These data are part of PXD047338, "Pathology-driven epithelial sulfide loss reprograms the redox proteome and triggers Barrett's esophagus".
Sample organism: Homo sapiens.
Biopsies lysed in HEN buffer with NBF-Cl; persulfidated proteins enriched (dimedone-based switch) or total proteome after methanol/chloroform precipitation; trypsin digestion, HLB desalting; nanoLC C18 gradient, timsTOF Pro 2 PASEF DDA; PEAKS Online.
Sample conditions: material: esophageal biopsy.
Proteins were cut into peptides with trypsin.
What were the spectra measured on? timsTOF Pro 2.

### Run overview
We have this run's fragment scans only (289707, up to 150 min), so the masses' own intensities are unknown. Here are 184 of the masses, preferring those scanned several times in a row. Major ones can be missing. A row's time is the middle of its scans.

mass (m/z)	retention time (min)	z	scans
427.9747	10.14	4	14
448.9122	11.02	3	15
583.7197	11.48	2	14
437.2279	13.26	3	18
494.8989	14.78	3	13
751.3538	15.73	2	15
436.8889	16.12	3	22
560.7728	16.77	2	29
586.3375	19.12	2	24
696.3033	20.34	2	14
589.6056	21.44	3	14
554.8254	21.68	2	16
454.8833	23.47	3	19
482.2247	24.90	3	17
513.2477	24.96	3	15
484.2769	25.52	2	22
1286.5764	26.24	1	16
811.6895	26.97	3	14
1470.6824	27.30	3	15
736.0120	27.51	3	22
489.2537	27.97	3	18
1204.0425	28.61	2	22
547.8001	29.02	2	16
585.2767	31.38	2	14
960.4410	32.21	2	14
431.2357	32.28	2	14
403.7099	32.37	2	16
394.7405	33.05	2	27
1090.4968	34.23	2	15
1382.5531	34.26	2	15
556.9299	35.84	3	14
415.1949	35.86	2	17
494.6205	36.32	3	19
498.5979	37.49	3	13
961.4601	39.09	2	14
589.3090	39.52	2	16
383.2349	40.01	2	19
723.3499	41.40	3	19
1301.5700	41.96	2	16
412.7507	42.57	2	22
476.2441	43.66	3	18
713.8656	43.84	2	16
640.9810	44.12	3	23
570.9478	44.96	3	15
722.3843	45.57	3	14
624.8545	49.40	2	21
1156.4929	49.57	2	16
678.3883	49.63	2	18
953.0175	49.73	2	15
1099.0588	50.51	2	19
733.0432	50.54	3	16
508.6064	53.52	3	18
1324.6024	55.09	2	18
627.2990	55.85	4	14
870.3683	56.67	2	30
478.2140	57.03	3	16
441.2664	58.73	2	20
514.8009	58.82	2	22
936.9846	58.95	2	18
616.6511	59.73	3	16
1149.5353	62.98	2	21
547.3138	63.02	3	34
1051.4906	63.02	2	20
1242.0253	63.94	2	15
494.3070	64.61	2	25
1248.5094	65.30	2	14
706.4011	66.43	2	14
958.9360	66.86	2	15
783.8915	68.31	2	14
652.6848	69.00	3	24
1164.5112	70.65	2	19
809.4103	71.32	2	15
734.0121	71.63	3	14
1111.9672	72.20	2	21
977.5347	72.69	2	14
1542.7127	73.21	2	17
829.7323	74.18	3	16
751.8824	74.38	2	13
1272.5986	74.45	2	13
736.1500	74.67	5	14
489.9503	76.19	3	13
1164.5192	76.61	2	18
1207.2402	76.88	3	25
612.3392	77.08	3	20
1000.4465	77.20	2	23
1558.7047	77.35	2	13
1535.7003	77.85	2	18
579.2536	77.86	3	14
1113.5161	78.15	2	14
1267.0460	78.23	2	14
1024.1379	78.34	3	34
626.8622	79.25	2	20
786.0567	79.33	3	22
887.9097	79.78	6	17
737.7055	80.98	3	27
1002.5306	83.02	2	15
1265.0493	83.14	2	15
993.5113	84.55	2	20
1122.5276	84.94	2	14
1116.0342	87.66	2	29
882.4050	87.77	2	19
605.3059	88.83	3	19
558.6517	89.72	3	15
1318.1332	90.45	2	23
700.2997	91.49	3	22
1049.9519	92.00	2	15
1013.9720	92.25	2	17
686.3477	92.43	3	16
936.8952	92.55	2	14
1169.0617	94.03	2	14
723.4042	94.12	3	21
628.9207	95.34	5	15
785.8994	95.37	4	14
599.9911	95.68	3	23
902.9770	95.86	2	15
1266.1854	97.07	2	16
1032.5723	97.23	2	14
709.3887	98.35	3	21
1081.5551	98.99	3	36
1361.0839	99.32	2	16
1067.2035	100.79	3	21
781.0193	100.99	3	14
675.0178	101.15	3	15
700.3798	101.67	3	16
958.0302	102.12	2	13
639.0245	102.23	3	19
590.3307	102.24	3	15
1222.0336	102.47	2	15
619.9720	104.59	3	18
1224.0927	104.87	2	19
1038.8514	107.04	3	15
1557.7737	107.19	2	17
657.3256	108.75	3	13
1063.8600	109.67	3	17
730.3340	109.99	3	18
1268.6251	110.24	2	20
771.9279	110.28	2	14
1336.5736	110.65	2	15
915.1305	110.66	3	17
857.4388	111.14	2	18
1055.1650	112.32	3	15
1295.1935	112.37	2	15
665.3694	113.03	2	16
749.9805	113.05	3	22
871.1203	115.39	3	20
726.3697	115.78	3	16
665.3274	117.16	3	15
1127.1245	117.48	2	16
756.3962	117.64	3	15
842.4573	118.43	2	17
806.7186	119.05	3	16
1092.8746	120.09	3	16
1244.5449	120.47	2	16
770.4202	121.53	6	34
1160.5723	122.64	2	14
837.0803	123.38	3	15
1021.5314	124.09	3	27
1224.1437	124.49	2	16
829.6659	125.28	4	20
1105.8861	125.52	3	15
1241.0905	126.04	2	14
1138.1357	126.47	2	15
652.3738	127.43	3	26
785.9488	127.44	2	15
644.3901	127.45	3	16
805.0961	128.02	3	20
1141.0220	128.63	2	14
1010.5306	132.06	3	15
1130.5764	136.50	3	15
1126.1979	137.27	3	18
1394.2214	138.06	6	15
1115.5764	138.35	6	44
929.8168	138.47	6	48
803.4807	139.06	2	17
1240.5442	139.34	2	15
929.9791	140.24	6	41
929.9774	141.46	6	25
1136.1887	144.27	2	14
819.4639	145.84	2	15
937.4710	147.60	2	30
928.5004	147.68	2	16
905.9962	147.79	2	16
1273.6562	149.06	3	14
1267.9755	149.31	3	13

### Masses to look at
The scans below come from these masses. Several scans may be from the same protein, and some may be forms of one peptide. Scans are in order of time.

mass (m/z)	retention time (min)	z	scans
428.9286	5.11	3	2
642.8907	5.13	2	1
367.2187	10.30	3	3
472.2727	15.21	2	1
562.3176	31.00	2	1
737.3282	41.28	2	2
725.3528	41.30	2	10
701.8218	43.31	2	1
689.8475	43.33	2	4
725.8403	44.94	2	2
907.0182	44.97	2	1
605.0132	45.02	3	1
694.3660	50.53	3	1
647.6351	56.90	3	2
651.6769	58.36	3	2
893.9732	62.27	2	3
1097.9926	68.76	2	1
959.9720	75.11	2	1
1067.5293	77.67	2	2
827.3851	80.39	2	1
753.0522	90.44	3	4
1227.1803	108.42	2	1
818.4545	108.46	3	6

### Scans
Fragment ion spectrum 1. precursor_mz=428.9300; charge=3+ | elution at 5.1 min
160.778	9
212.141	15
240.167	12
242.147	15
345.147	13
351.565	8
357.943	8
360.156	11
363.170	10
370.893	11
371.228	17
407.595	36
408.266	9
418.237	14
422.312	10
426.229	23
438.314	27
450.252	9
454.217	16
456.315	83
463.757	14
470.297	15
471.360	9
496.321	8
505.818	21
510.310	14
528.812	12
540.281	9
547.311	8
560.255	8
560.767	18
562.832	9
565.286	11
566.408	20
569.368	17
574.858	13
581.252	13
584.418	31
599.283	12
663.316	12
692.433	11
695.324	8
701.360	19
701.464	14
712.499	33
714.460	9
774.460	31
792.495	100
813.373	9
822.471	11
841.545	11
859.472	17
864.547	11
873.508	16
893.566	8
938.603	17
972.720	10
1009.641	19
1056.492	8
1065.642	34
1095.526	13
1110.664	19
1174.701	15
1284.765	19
What each peak is: 407.595 [prec-CH4SO 3+] | 426.229 [int. KAPE] | 456.315 [y4] | 463.757 [b8 2+] | 569.368 [y10 2+] | 701.360 [b6] | 712.499 [y6] | 841.545 [y7] | 938.603 [y8] | 1009.641 [y9] | 1284.765 [prec]
Likeliest peptide: M[Oxidation]KAPEKKPLVK
Confidence: 0.99

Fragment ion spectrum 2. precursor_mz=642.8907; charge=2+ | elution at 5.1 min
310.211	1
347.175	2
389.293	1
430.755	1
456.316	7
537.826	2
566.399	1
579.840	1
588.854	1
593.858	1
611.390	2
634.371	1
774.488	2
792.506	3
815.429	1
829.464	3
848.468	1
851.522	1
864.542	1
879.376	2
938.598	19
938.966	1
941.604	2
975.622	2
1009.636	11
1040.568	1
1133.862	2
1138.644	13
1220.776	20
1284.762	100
Same neutral mass as scan 1, at another charge and at about the same time. Shared peaks include that scan's y4, y8 and y9.
What each peak is: 310.211 [int. PLV] | 347.175 [b3] | 456.316 [y4] | 634.371 [prec-NH3 2+] | 829.464 [b7] | 938.598 [y8] | 1009.636 [y9] | 1138.644 [b10] | 1284.762 [prec]
Likeliest peptide: M[Oxidation]KAPEKKPLVK
Confidence: 0.90

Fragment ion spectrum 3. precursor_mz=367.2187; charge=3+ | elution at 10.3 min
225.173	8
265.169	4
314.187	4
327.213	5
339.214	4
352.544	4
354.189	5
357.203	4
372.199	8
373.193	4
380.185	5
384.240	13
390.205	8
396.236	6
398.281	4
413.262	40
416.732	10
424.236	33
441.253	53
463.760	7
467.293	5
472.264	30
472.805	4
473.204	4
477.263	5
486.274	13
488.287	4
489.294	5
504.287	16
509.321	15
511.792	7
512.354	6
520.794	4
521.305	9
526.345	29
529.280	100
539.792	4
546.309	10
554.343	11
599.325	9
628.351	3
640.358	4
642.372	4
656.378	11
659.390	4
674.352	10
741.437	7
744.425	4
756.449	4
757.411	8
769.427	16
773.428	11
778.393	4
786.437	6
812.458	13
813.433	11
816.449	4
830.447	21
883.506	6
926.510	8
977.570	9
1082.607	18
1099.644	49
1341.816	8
What each peak is: 327.213 [b3] | 372.199 [int. GGTR] | 384.240 [b4] | 413.262 [a5] | 424.236 [b5-NH3] | 441.253 [b5] | 463.760 [y10-NH3 2+] | 472.264 [y4-NH3] | 489.294 [y4] | 526.345 [a6] | 529.280 [y5-NH3] | 546.309 [y5] | 554.343 [b6] | 642.372 [y6-NH3] | 659.390 [y6] | 741.437 [a9] | 769.427 [b9] | 773.428 [y8] | 812.458 [y9-H2O] | 813.433 [y9-NH3] | 830.447 [y9] | 926.510 [y10-NH3] | 1099.644 [prec]
Likeliest peptide: RLGGGLGGTRR
Confidence: 0.99

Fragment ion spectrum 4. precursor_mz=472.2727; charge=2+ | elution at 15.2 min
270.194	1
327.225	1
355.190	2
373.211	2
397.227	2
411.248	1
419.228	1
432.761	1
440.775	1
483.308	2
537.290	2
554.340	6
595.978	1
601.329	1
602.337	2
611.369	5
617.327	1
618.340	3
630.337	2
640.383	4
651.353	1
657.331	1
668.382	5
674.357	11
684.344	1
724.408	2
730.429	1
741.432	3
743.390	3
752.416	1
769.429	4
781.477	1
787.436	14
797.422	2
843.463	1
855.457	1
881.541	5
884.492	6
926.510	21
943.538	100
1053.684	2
Compared with scan 3, this peptide measures about 156.10 Da lighter. The peaks in common include scan 3's b6 and b9. Shifted by that mass: that scan's y8 to 617.327 (y7 here), y9 to 674.357 (y8 here).
What each peak is: 270.194 [b2] | 554.340 [b6] | 611.369 [b7] | 617.327 [y7] | 640.383 [a8] | 651.353 [b8-NH3] | 657.331 [y8-NH3] | 668.382 [b8] | 674.357 [y8] | 741.432 [a9] | 752.416 [b9-NH3] | 769.429 [b9] | 787.436 [y9] | 943.538 [prec]
Likeliest peptide: RLGGGLGGTR
Confidence: 0.99

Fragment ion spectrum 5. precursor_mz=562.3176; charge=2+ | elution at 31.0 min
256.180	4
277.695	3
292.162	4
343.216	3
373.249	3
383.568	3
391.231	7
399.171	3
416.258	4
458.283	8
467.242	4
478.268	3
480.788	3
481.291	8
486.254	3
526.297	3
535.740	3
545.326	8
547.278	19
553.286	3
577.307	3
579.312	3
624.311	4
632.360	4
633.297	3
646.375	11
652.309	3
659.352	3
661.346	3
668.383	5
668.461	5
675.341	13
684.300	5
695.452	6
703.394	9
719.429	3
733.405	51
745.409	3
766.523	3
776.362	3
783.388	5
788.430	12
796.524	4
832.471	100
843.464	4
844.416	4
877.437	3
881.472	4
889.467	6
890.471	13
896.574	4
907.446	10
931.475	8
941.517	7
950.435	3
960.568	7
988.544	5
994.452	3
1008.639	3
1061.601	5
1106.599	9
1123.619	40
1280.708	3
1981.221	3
What each peak is: 292.162 [b2] | 391.231 [b3] | 478.268 [b4] | 480.788 [y9 2+] | 545.326 [y5] | 579.312 [b5] | 646.375 [y6] | 733.405 [y7] | 832.471 [y8] | 960.568 [y9]
Likeliest peptide: YKVSTSPLTK
Confidence: 0.99

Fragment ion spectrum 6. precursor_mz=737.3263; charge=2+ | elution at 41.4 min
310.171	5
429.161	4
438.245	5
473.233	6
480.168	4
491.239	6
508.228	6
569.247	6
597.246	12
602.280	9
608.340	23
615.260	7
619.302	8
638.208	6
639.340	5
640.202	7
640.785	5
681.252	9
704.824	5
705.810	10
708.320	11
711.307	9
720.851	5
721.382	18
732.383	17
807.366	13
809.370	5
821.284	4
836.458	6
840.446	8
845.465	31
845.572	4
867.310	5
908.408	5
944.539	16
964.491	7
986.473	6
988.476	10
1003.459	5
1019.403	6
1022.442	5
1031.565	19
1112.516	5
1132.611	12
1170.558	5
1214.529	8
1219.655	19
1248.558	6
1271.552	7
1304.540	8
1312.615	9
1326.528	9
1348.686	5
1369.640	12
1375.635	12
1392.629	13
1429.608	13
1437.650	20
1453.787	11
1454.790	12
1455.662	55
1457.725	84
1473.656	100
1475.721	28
What each peak is: 310.171 [y2] | 608.340 [y5] | 638.208 [b6] | 836.458 [y7] | 964.491 [y8] | 1019.403 [b10-NH3] | 1214.529 [y10-NH3] | 1271.552 [y11-NH3] | 1473.656 [prec]
Likeliest peptide: NAGNEQDLGIQYK with an aluminium ion in place of three protons (+23.958 Da) (unlocalised)
Confidence: 0.40

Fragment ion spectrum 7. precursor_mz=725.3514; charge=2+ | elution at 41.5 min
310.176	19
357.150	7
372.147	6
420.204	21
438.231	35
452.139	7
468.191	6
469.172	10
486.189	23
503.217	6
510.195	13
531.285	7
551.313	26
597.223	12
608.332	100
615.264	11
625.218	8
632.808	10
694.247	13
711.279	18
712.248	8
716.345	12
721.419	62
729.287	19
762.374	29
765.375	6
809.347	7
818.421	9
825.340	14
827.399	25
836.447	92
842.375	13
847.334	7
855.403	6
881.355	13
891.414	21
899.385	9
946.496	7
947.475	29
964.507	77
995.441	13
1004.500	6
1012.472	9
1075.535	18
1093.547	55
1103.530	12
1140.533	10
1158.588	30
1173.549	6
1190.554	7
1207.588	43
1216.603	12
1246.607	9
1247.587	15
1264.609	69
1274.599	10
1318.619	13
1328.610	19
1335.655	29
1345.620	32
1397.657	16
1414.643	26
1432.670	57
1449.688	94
What each peak is: 310.176 [y2] | 357.150 [b4] | 372.147 [int. NEQ] | 438.231 [y3] | 468.191 [b5-H2O] | 469.172 [b5-NH3] | 486.189 [b5] | 551.313 [y4] | 597.223 [b6-NH3] | 608.332 [y5] | 632.808 [y11 2+] | 711.279 [b7-H2O] | 712.248 [b7-NH3] | 716.345 [prec-H2O 2+] | 721.419 [y6] | 729.287 [b7] | 825.340 [b8-NH3] | 836.447 [y7] | 842.375 [b8] | 899.385 [b9] | 946.496 [y8-H2O] | 947.475 [y8-NH3] | 964.507 [y8] | 995.441 [b10-NH3] | 1012.472 [b10] | 1075.535 [y9-H2O] | 1093.547 [y9] | 1140.533 [b11] | 1190.554 [y10-NH3] | 1207.588 [y10] | 1246.607 [y11-H2O] | 1247.587 [y11-NH3] | 1264.609 [y11] | 1318.619 [y12-NH3] | 1335.655 [y12] | 1449.688 [prec]
Likeliest peptide: NAGNEQDLGIQYK
Confidence: 0.99

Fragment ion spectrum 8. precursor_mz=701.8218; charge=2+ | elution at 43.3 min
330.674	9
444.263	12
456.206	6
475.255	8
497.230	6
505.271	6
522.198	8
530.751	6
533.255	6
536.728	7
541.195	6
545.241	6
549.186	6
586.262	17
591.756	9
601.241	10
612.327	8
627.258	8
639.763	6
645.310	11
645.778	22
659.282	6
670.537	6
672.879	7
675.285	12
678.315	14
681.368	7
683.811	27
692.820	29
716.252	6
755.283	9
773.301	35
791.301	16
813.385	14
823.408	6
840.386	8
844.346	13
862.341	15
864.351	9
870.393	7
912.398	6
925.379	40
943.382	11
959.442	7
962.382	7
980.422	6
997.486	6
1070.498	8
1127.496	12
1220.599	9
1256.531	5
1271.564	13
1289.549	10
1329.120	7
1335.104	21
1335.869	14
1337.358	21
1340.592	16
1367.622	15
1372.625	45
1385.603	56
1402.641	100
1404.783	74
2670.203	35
What each peak is: no ion series assigned
Likeliest peptide: unassigned

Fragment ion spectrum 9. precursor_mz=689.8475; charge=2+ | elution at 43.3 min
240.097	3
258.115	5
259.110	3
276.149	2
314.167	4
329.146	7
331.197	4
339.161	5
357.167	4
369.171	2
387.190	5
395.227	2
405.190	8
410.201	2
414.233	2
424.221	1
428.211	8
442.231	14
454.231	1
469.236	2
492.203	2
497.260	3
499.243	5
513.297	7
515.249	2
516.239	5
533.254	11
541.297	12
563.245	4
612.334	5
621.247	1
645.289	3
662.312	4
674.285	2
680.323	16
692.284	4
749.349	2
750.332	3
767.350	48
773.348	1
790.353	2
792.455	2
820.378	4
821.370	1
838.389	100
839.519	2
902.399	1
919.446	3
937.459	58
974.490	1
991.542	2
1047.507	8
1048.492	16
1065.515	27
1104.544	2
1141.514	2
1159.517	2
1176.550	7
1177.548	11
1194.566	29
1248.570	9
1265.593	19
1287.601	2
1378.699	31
What each peak is: 314.167 [b3] | 329.146 [int. AEQ] | 387.190 [y3-H2O] | 405.190 [y3] | 414.233 [a4] | 424.221 [b4-H2O] | 428.211 [int. AEQV] | 442.231 [b4] | 469.236 [y8 2+] | 492.203 [int. SFQE] | 513.297 [a5] | 515.249 [y4-H2O] | 533.254 [y4] | 541.297 [b5] | 612.334 [b6] | 662.312 [y5-H2O] | 680.323 [y5] | 749.349 [y6-H2O] | 750.332 [y6-NH3] | 767.350 [y6] | 820.378 [y7-H2O] | 821.370 [y7-NH3] | 838.389 [y7] | 919.446 [y8-H2O] | 937.459 [y8] | 974.490 [b9] | 1047.507 [y9-H2O] | 1048.492 [y9-NH3] | 1065.515 [y9] | 1176.550 [y10-H2O] | 1177.548 [y10-NH3] | 1194.566 [y10] | 1248.570 [y11-NH3] | 1265.593 [y11]
Likeliest peptide: IAEQVASFQEEK
Confidence: 0.99

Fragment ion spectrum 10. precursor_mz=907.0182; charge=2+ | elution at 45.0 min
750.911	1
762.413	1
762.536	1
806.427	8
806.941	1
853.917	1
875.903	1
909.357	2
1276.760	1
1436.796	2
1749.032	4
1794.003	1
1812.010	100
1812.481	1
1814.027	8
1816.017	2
What each peak is: 750.911 [y13 2+]
Likeliest peptide: ALKPEVDKLNIM[Oxidation]AAKR
Confidence: 0.60

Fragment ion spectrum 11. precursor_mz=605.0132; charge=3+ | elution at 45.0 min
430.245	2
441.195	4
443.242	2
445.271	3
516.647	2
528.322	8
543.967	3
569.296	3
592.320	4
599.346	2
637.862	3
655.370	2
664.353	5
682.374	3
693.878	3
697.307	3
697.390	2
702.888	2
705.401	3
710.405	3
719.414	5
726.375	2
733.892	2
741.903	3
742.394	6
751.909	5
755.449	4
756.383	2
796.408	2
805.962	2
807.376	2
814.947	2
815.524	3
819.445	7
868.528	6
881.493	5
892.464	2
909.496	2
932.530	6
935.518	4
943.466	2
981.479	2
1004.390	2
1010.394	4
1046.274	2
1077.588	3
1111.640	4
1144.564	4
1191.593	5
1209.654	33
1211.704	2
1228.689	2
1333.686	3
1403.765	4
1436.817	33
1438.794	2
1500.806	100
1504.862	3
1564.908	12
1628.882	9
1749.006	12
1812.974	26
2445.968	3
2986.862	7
What each peak is: 441.195 [int. PEVD] | 528.322 [y5-CH4SO] | 592.320 [y5] | 599.346 [prec-NH3 3+] | 637.862 [y11 2+] | 682.374 [int. PEVDKL] | 693.878 [y12-NH3 2+] | 705.401 [y6] | 741.903 [y13-H2O 2+] | 742.394 [y13-NH3 2+] | 755.449 [y7-CH4SO] | 805.962 [y14-H2O 2+] | 814.947 [y14 2+] | 819.445 [y7] | 868.528 [y8-CH4SO] | 881.493 [b8] | 932.530 [y8] | 1403.765 [y12] | 1436.817 [y13-CH4SO] | 1500.806 [y13] | 1564.908 [y14-CH4SO] | 1628.882 [y14]
Likeliest peptide: ALKPEVDKLNIM[Oxidation]AAKR
Confidence: 0.99

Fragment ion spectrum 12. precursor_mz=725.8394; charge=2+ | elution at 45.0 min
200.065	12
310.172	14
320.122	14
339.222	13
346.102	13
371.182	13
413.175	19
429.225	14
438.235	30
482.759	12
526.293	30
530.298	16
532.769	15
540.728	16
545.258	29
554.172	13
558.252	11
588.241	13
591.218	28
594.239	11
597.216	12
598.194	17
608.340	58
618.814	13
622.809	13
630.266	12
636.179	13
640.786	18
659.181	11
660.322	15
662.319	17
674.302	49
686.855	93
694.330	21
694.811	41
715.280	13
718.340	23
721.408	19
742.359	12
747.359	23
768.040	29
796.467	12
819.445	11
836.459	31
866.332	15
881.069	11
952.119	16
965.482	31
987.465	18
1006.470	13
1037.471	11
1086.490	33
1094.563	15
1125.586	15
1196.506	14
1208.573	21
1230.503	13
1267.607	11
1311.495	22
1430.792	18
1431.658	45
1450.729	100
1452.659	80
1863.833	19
Compared with scan 7, the neutral mass is about 0.98 Da heavier. Recurring here: scan 7's y2, y3, y5 and y7. Shifted by that mass: that scan's y8 to 965.482, y10 to 1208.573.
What each peak is: 310.172 [y2] | 438.235 [y3] | 597.216 [b6-H2O] | 608.340 [y5] | 660.322 [y12-NH3 2+] | 836.459 [y7] | 965.482 [y8] | 1208.573 [y10]
Likeliest peptide: NAGNEQ[Deamidated]DLGIQYK
Confidence: 0.60
Not ruled out: NAGN[Deamidated]EQDLGIQYK (0.20)

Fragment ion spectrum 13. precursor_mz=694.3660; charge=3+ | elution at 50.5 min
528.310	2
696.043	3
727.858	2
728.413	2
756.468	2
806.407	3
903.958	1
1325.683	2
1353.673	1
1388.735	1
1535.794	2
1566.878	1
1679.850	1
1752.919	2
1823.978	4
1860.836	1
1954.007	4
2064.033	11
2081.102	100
What each peak is: 528.310 [y5] | 727.858 [b13 2+] | 728.413 [y7] | 903.958 [b17 2+] | 1325.683 [y12] | 1353.673 [b12] | 1535.794 [b14-H2O] | 1566.878 [y14] | 1752.919 [y16] | 1823.978 [y17] | 2081.102 [prec]
Likeliest peptide: KEAGELKPEEEITVGPVQK
Confidence: 0.90

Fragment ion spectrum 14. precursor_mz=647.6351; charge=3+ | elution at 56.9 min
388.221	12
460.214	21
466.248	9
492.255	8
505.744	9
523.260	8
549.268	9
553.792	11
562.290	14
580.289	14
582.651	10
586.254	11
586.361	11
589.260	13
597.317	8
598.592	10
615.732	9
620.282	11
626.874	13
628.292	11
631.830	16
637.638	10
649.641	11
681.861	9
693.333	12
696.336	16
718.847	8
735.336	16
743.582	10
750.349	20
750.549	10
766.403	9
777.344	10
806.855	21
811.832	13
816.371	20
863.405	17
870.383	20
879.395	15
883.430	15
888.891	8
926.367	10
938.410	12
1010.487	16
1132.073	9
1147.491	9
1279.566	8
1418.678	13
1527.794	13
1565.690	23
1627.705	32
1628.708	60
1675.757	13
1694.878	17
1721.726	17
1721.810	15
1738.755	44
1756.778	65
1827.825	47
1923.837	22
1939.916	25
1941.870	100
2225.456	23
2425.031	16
What each peak is: 460.214 [y3-H2O] | 505.744 [y7 2+] | 562.290 [y8 2+] | 589.260 [y4-NH3] | 693.333 [y10 2+] | 735.336 [y5] | 750.349 [y11 2+] | 870.383 [y13-NH3 2+] | 888.891 [b14-H2O 2+] | 1010.487 [y7] | 1628.708 [y12] | 1738.755 [y13-H2O] | 1756.778 [y13] | 1827.825 [y14]
Likeliest peptide: LAQENM[Oxidation]DLFKEQW[Oxidation]EK
Confidence: 0.65

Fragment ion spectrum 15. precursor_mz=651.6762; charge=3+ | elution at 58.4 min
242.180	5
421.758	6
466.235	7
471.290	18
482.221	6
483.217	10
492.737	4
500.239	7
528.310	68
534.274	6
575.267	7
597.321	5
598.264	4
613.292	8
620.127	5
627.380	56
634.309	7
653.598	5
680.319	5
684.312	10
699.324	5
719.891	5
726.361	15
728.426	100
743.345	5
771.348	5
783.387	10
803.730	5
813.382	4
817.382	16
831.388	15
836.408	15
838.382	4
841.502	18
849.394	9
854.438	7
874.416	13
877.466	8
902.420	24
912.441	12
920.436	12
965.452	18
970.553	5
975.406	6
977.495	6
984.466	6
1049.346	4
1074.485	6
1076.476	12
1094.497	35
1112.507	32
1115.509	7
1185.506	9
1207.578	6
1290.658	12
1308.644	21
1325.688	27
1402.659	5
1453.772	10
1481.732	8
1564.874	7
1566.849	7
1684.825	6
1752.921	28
Compared with scan 13, this peptide measures about 128.07 Da lighter. Recurring here: scan 13's y5, y7, y12, y14 and y16.
What each peak is: 471.290 [y4] | 482.221 [b5-H2O] | 500.239 [b5] | 528.310 [y5] | 613.292 [b11 2+] | 627.380 [y6] | 728.426 [y7] | 836.408 [b8-H2O] | 841.502 [y8] | 854.438 [b8] | 965.452 [b9-H2O] | 970.553 [y9] | 1094.497 [b10-H2O] | 1112.507 [b10] | 1207.578 [b11-H2O] | 1308.644 [b12-H2O] | 1325.688 [y12] | 1453.772 [y13] | 1566.849 [y14] | 1752.921 [y16]
Likeliest peptide: EAGELKPEEEITVGPVQK
Confidence: 0.99

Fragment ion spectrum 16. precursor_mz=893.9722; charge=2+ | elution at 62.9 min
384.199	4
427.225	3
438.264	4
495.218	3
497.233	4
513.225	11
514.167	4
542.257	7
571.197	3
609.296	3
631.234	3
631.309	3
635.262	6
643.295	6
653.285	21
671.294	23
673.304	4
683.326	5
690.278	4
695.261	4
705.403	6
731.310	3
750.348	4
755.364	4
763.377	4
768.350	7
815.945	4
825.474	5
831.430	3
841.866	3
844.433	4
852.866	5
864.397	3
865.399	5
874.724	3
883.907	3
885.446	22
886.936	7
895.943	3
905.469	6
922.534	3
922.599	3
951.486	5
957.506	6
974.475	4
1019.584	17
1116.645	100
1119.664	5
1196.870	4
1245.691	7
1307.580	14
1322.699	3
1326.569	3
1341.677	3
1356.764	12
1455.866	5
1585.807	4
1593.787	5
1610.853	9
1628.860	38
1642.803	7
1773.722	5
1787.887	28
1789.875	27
What each peak is: 513.225 [int. PAGASE] | 542.257 [b7] | 653.285 [b8-H2O] | 671.294 [b8] | 750.348 [b9-H2O] | 768.350 [b9] | 825.474 [y9] | 865.399 [b10] | 885.446 [prec-NH3 2+] | 922.534 [y10] | 1019.584 [y11] | 1116.645 [y12] | 1245.691 [y13] | 1610.853 [y18-H2O] | 1628.860 [y18]
Likeliest peptide: SAPAGASEPPPPGGVGLGIR
Confidence: 0.90

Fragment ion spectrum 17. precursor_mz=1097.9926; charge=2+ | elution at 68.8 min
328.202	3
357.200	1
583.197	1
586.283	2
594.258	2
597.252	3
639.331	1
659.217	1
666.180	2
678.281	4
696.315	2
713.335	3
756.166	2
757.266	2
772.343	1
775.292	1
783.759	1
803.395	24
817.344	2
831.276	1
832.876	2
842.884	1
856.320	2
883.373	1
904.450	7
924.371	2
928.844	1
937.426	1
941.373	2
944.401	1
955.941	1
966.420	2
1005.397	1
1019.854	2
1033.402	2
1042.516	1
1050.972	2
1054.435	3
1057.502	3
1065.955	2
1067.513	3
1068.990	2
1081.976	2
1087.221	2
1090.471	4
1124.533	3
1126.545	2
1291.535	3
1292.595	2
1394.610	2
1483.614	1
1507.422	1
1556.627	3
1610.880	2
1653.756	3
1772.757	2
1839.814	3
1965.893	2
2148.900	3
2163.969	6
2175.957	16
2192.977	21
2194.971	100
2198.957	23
What each peak is: 597.252 [b6-NH3] | 696.315 [b7-NH3] | 713.335 [b7] | 803.395 [y7] | 904.450 [y8] | 1054.435 [b10-NH3] | 1067.513 [y9] | 1124.533 [y10] | 1291.535 [b12] | 2194.971 [prec]
Likeliest peptide: GANLEEVNDEGYTPLM[Oxidation]EAAR
Confidence: 0.90

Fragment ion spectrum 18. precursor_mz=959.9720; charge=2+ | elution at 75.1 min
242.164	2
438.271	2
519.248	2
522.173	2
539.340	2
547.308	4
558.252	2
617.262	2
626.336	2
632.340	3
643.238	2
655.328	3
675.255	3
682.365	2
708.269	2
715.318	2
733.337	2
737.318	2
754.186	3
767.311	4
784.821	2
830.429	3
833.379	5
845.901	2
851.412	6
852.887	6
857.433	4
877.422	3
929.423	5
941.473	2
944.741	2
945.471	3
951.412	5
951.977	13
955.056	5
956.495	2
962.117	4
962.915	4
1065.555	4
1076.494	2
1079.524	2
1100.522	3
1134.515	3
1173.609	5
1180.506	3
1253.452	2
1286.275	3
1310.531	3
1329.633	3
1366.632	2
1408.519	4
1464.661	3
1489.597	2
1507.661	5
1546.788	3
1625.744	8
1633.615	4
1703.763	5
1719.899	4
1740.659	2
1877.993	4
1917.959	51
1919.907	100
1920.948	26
What each peak is: 519.248 [y4] | 632.340 [y5] | 945.471 [y8] | 1173.609 [y10] | 1464.661 [y13]
Likeliest peptide: LLLDM[Oxidation]GSDINAQIETNR
Confidence: 0.90

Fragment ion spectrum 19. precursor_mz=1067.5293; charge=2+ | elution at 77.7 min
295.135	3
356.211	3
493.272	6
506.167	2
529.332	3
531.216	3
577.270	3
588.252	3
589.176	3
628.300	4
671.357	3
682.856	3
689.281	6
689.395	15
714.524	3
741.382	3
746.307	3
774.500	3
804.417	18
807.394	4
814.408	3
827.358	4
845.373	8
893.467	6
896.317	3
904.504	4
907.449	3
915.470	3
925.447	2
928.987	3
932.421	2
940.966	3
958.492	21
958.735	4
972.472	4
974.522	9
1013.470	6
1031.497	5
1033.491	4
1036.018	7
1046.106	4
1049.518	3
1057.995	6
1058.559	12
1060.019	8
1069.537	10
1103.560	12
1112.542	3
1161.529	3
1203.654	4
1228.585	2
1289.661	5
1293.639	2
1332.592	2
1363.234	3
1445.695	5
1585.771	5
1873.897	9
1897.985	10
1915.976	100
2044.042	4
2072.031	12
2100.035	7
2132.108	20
What each peak is: 493.272 [y4] | 531.216 [b5] | 588.252 [b6] | 689.281 [b7] | 689.395 [y6] | 746.307 [b8] | 804.417 [y7] | 827.358 [b9-H2O] | 845.373 [b9] | 932.421 [b10] | 958.492 [y19 2+] | 974.522 [y9] | 1013.470 [b11-H2O] | 1031.497 [b11] | 1103.560 [y10] | 1289.661 [y12] | 1897.985 [y19-H2O] | 1915.976 [y19]
Likeliest peptide: AM[Oxidation]PQSGTGVSVEAVDPVFQAK
Confidence: 0.99

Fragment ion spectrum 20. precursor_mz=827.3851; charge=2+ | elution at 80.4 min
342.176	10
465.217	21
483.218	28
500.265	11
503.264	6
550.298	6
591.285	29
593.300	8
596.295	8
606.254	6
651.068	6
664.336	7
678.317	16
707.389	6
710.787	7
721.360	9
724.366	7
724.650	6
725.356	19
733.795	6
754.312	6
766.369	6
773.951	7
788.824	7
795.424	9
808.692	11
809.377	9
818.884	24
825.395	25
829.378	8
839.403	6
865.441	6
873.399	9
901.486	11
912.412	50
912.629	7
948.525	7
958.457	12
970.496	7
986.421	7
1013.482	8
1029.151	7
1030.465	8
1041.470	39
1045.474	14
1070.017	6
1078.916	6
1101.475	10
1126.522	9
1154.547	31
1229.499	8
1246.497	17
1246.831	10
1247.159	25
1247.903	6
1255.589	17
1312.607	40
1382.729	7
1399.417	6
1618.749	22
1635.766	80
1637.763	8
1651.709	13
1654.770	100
What each peak is: 342.176 [b3] | 483.218 [b5-NH3] | 591.285 [y5] | 596.295 [b6-NH3] | 678.317 [y6] | 724.366 [b7-H2O] | 818.884 [prec-NH3 2+] | 825.395 [y7] | 912.412 [y8] | 958.457 [b9-H2O] | 1041.470 [y9] | 1045.474 [b10-H2O] | 1154.547 [y10] | 1255.589 [y11] | 1312.607 [y12]
Likeliest peptide: QNVGTLESFSPGDFR
Confidence: 0.90

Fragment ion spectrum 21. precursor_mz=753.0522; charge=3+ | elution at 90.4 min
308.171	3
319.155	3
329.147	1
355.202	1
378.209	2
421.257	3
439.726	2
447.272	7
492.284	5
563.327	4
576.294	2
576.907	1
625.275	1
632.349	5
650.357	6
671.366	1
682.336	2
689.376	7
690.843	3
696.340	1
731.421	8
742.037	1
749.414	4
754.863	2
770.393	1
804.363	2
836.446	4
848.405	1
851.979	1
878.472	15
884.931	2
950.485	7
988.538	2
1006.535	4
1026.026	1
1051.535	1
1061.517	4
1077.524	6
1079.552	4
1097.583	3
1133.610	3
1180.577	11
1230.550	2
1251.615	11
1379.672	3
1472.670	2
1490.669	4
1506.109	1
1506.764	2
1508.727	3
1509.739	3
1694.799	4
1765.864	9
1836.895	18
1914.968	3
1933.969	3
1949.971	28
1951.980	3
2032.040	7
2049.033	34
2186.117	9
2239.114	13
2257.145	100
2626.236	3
What each peak is: 308.171 [b3] | 319.155 [y3] | 421.257 [b4] | 492.284 [b5] | 563.327 [b6] | 576.294 [y5] | 632.349 [b7-H2O] | 650.357 [b7] | 671.366 [y6-H2O] | 689.376 [y6] | 731.421 [b8-H2O] | 749.414 [b8] | 754.863 [y13 2+] | 836.446 [y7] | 878.472 [b9] | 950.485 [y8] | 988.538 [b10-H2O] | 1006.535 [b10] | 1061.517 [y9-H2O] | 1079.552 [y9] | 1180.577 [y10] | 1251.615 [y11] | 1379.672 [y12] | 1508.727 [y13] | 1509.739 [y13 13C] | 1694.799 [y15] | 1765.864 [y16] | 1836.895 [y17] | 1949.971 [y18] | 2032.040 [y19-NH3] | 2049.033 [y19] | 2186.117 [y20] | 2257.145 [prec]
Likeliest peptide: AHVLAASVEQATENFLEKGDK
Confidence: 0.99

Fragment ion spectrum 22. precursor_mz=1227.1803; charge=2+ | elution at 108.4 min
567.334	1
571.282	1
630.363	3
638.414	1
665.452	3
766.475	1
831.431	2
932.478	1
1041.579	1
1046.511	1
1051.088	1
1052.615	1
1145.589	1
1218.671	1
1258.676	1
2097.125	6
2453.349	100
What each peak is: 630.363 [y6] | 766.475 [b7] | 831.431 [y8] | 932.478 [y9] | 1046.511 [y10] | 1145.589 [y11] | 1218.671 [prec-NH3 2+] | 1258.676 [y12] | 2453.349 [prec]
Likeliest peptide: LLEPLVTQVTTLVNTNSKGPSNK
Confidence: 0.90

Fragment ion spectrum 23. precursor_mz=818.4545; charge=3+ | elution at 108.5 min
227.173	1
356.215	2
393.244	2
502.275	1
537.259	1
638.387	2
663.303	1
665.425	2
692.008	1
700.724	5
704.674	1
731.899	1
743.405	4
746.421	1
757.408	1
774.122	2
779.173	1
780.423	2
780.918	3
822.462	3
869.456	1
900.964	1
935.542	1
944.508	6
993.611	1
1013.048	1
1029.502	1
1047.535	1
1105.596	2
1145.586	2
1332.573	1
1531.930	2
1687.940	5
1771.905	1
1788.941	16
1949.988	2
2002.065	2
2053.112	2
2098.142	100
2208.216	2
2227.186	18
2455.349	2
What each peak is: 227.173 [b2] | 356.215 [b3] | 638.387 [int. PLVTQV] | 665.425 [b6] | 780.423 [y15 2+] | 780.918 [y15 2+ 13C] | 944.508 [y18 2+] | 1029.502 [y10-NH3] | 1105.596 [y21-NH3 2+] | 1145.586 [y11] | 1771.905 [y17-NH3] | 1788.941 [y17] | 2098.142 [y20] | 2227.186 [y21]
Likeliest peptide: LLEPLVTQVTTLVNTNSKGPSNK
Confidence: 0.90

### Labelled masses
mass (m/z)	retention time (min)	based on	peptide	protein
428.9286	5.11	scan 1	M[Oxidation]KAPEKKPLVK	CTNNA1 (or a close relative)
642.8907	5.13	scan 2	M[Oxidation]KAPEKKPLVK	CTNNA1 (or a close relative)
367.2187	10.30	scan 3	RLGGGLGGTRR	SNRNP70
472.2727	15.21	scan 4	RLGGGLGGTR	SNRNP70
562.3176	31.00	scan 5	YKVSTSPLTK	TMX2
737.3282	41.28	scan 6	NAGNEQDLGIQYK, carrying an aluminium ion in place of three protons (+23.958 Da) at an undetermined site (only a guess)	CTNNA1, if the peptide is right
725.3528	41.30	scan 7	NAGNEQDLGIQYK	CTNNA1
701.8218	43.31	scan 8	unlabelled	-
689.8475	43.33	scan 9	IAEQVASFQEEK	CTNNA1
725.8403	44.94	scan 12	NAGNEQ[Deamidated]DLGIQYK (uncertain)	CTNNA1, if the peptide is right
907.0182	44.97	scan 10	ALKPEVDKLNIM[Oxidation]AAKR (uncertain)	CTNNA1, if the peptide is right
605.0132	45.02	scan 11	ALKPEVDKLNIM[Oxidation]AAKR	CTNNA1
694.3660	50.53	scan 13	KEAGELKPEEEITVGPVQK	COPB1
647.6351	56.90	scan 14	LAQENM[Oxidation]DLFKEQW[Oxidation]EK (uncertain)	CTNNA1, if the peptide is right
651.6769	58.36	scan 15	EAGELKPEEEITVGPVQK	COPB1
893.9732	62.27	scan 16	SAPAGASEPPPPGGVGLGIR	ANKHD1
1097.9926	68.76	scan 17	GANLEEVNDEGYTPLM[Oxidation]EAAR	ANKHD1
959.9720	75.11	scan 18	LLLDM[Oxidation]GSDINAQIETNR	ANKHD1 (or a close relative)
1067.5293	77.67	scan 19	AM[Oxidation]PQSGTGVSVEAVDPVFQAK	PSMD14
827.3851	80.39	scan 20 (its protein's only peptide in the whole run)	QNVGTLESFSPGDFR	AFTPH (rests on one peptide)
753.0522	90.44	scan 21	AHVLAASVEQATENFLEKGDK	CTNNA1
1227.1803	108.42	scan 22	LLEPLVTQVTTLVNTNSKGPSNK	CTNNA1
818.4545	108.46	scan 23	LLEPLVTQVTTLVNTNSKGPSNK	CTNNA1

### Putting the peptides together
- Scans 1, 2, 7, 9, 11, 21, 22 and 23: 6 peptides of Catenin alpha-1 (CTNNA1, P35221). These scans cover residues 28-50, 58-78, 166-194, 684-695 and 861-871 of its 906 residues. 1 of the peptides could also come from a close relative. Scans 6, 10, 12 and 14 may belong here too.
- Scans 3 and 4: 2 peptides of U1 small nuclear ribonucleoprotein 70 kDa (SNRNP70, P08621). These scans cover residues 191-201 of its 437 residues.
- Scans 13 and 15: 2 peptides of Coatomer subunit beta (COPB1, P53618). These scans cover residues 495-513 of its 953 residues.
- Scans 16, 17 and 18: 3 peptides of Ankyrin repeat and KH domain-containing protein 1 (ANKHD1, Q8IWZ3). These scans cover residues 23-42, 461-480 and 1208-1224 of its 2542 residues. 1 of the peptides could also come from a close relative.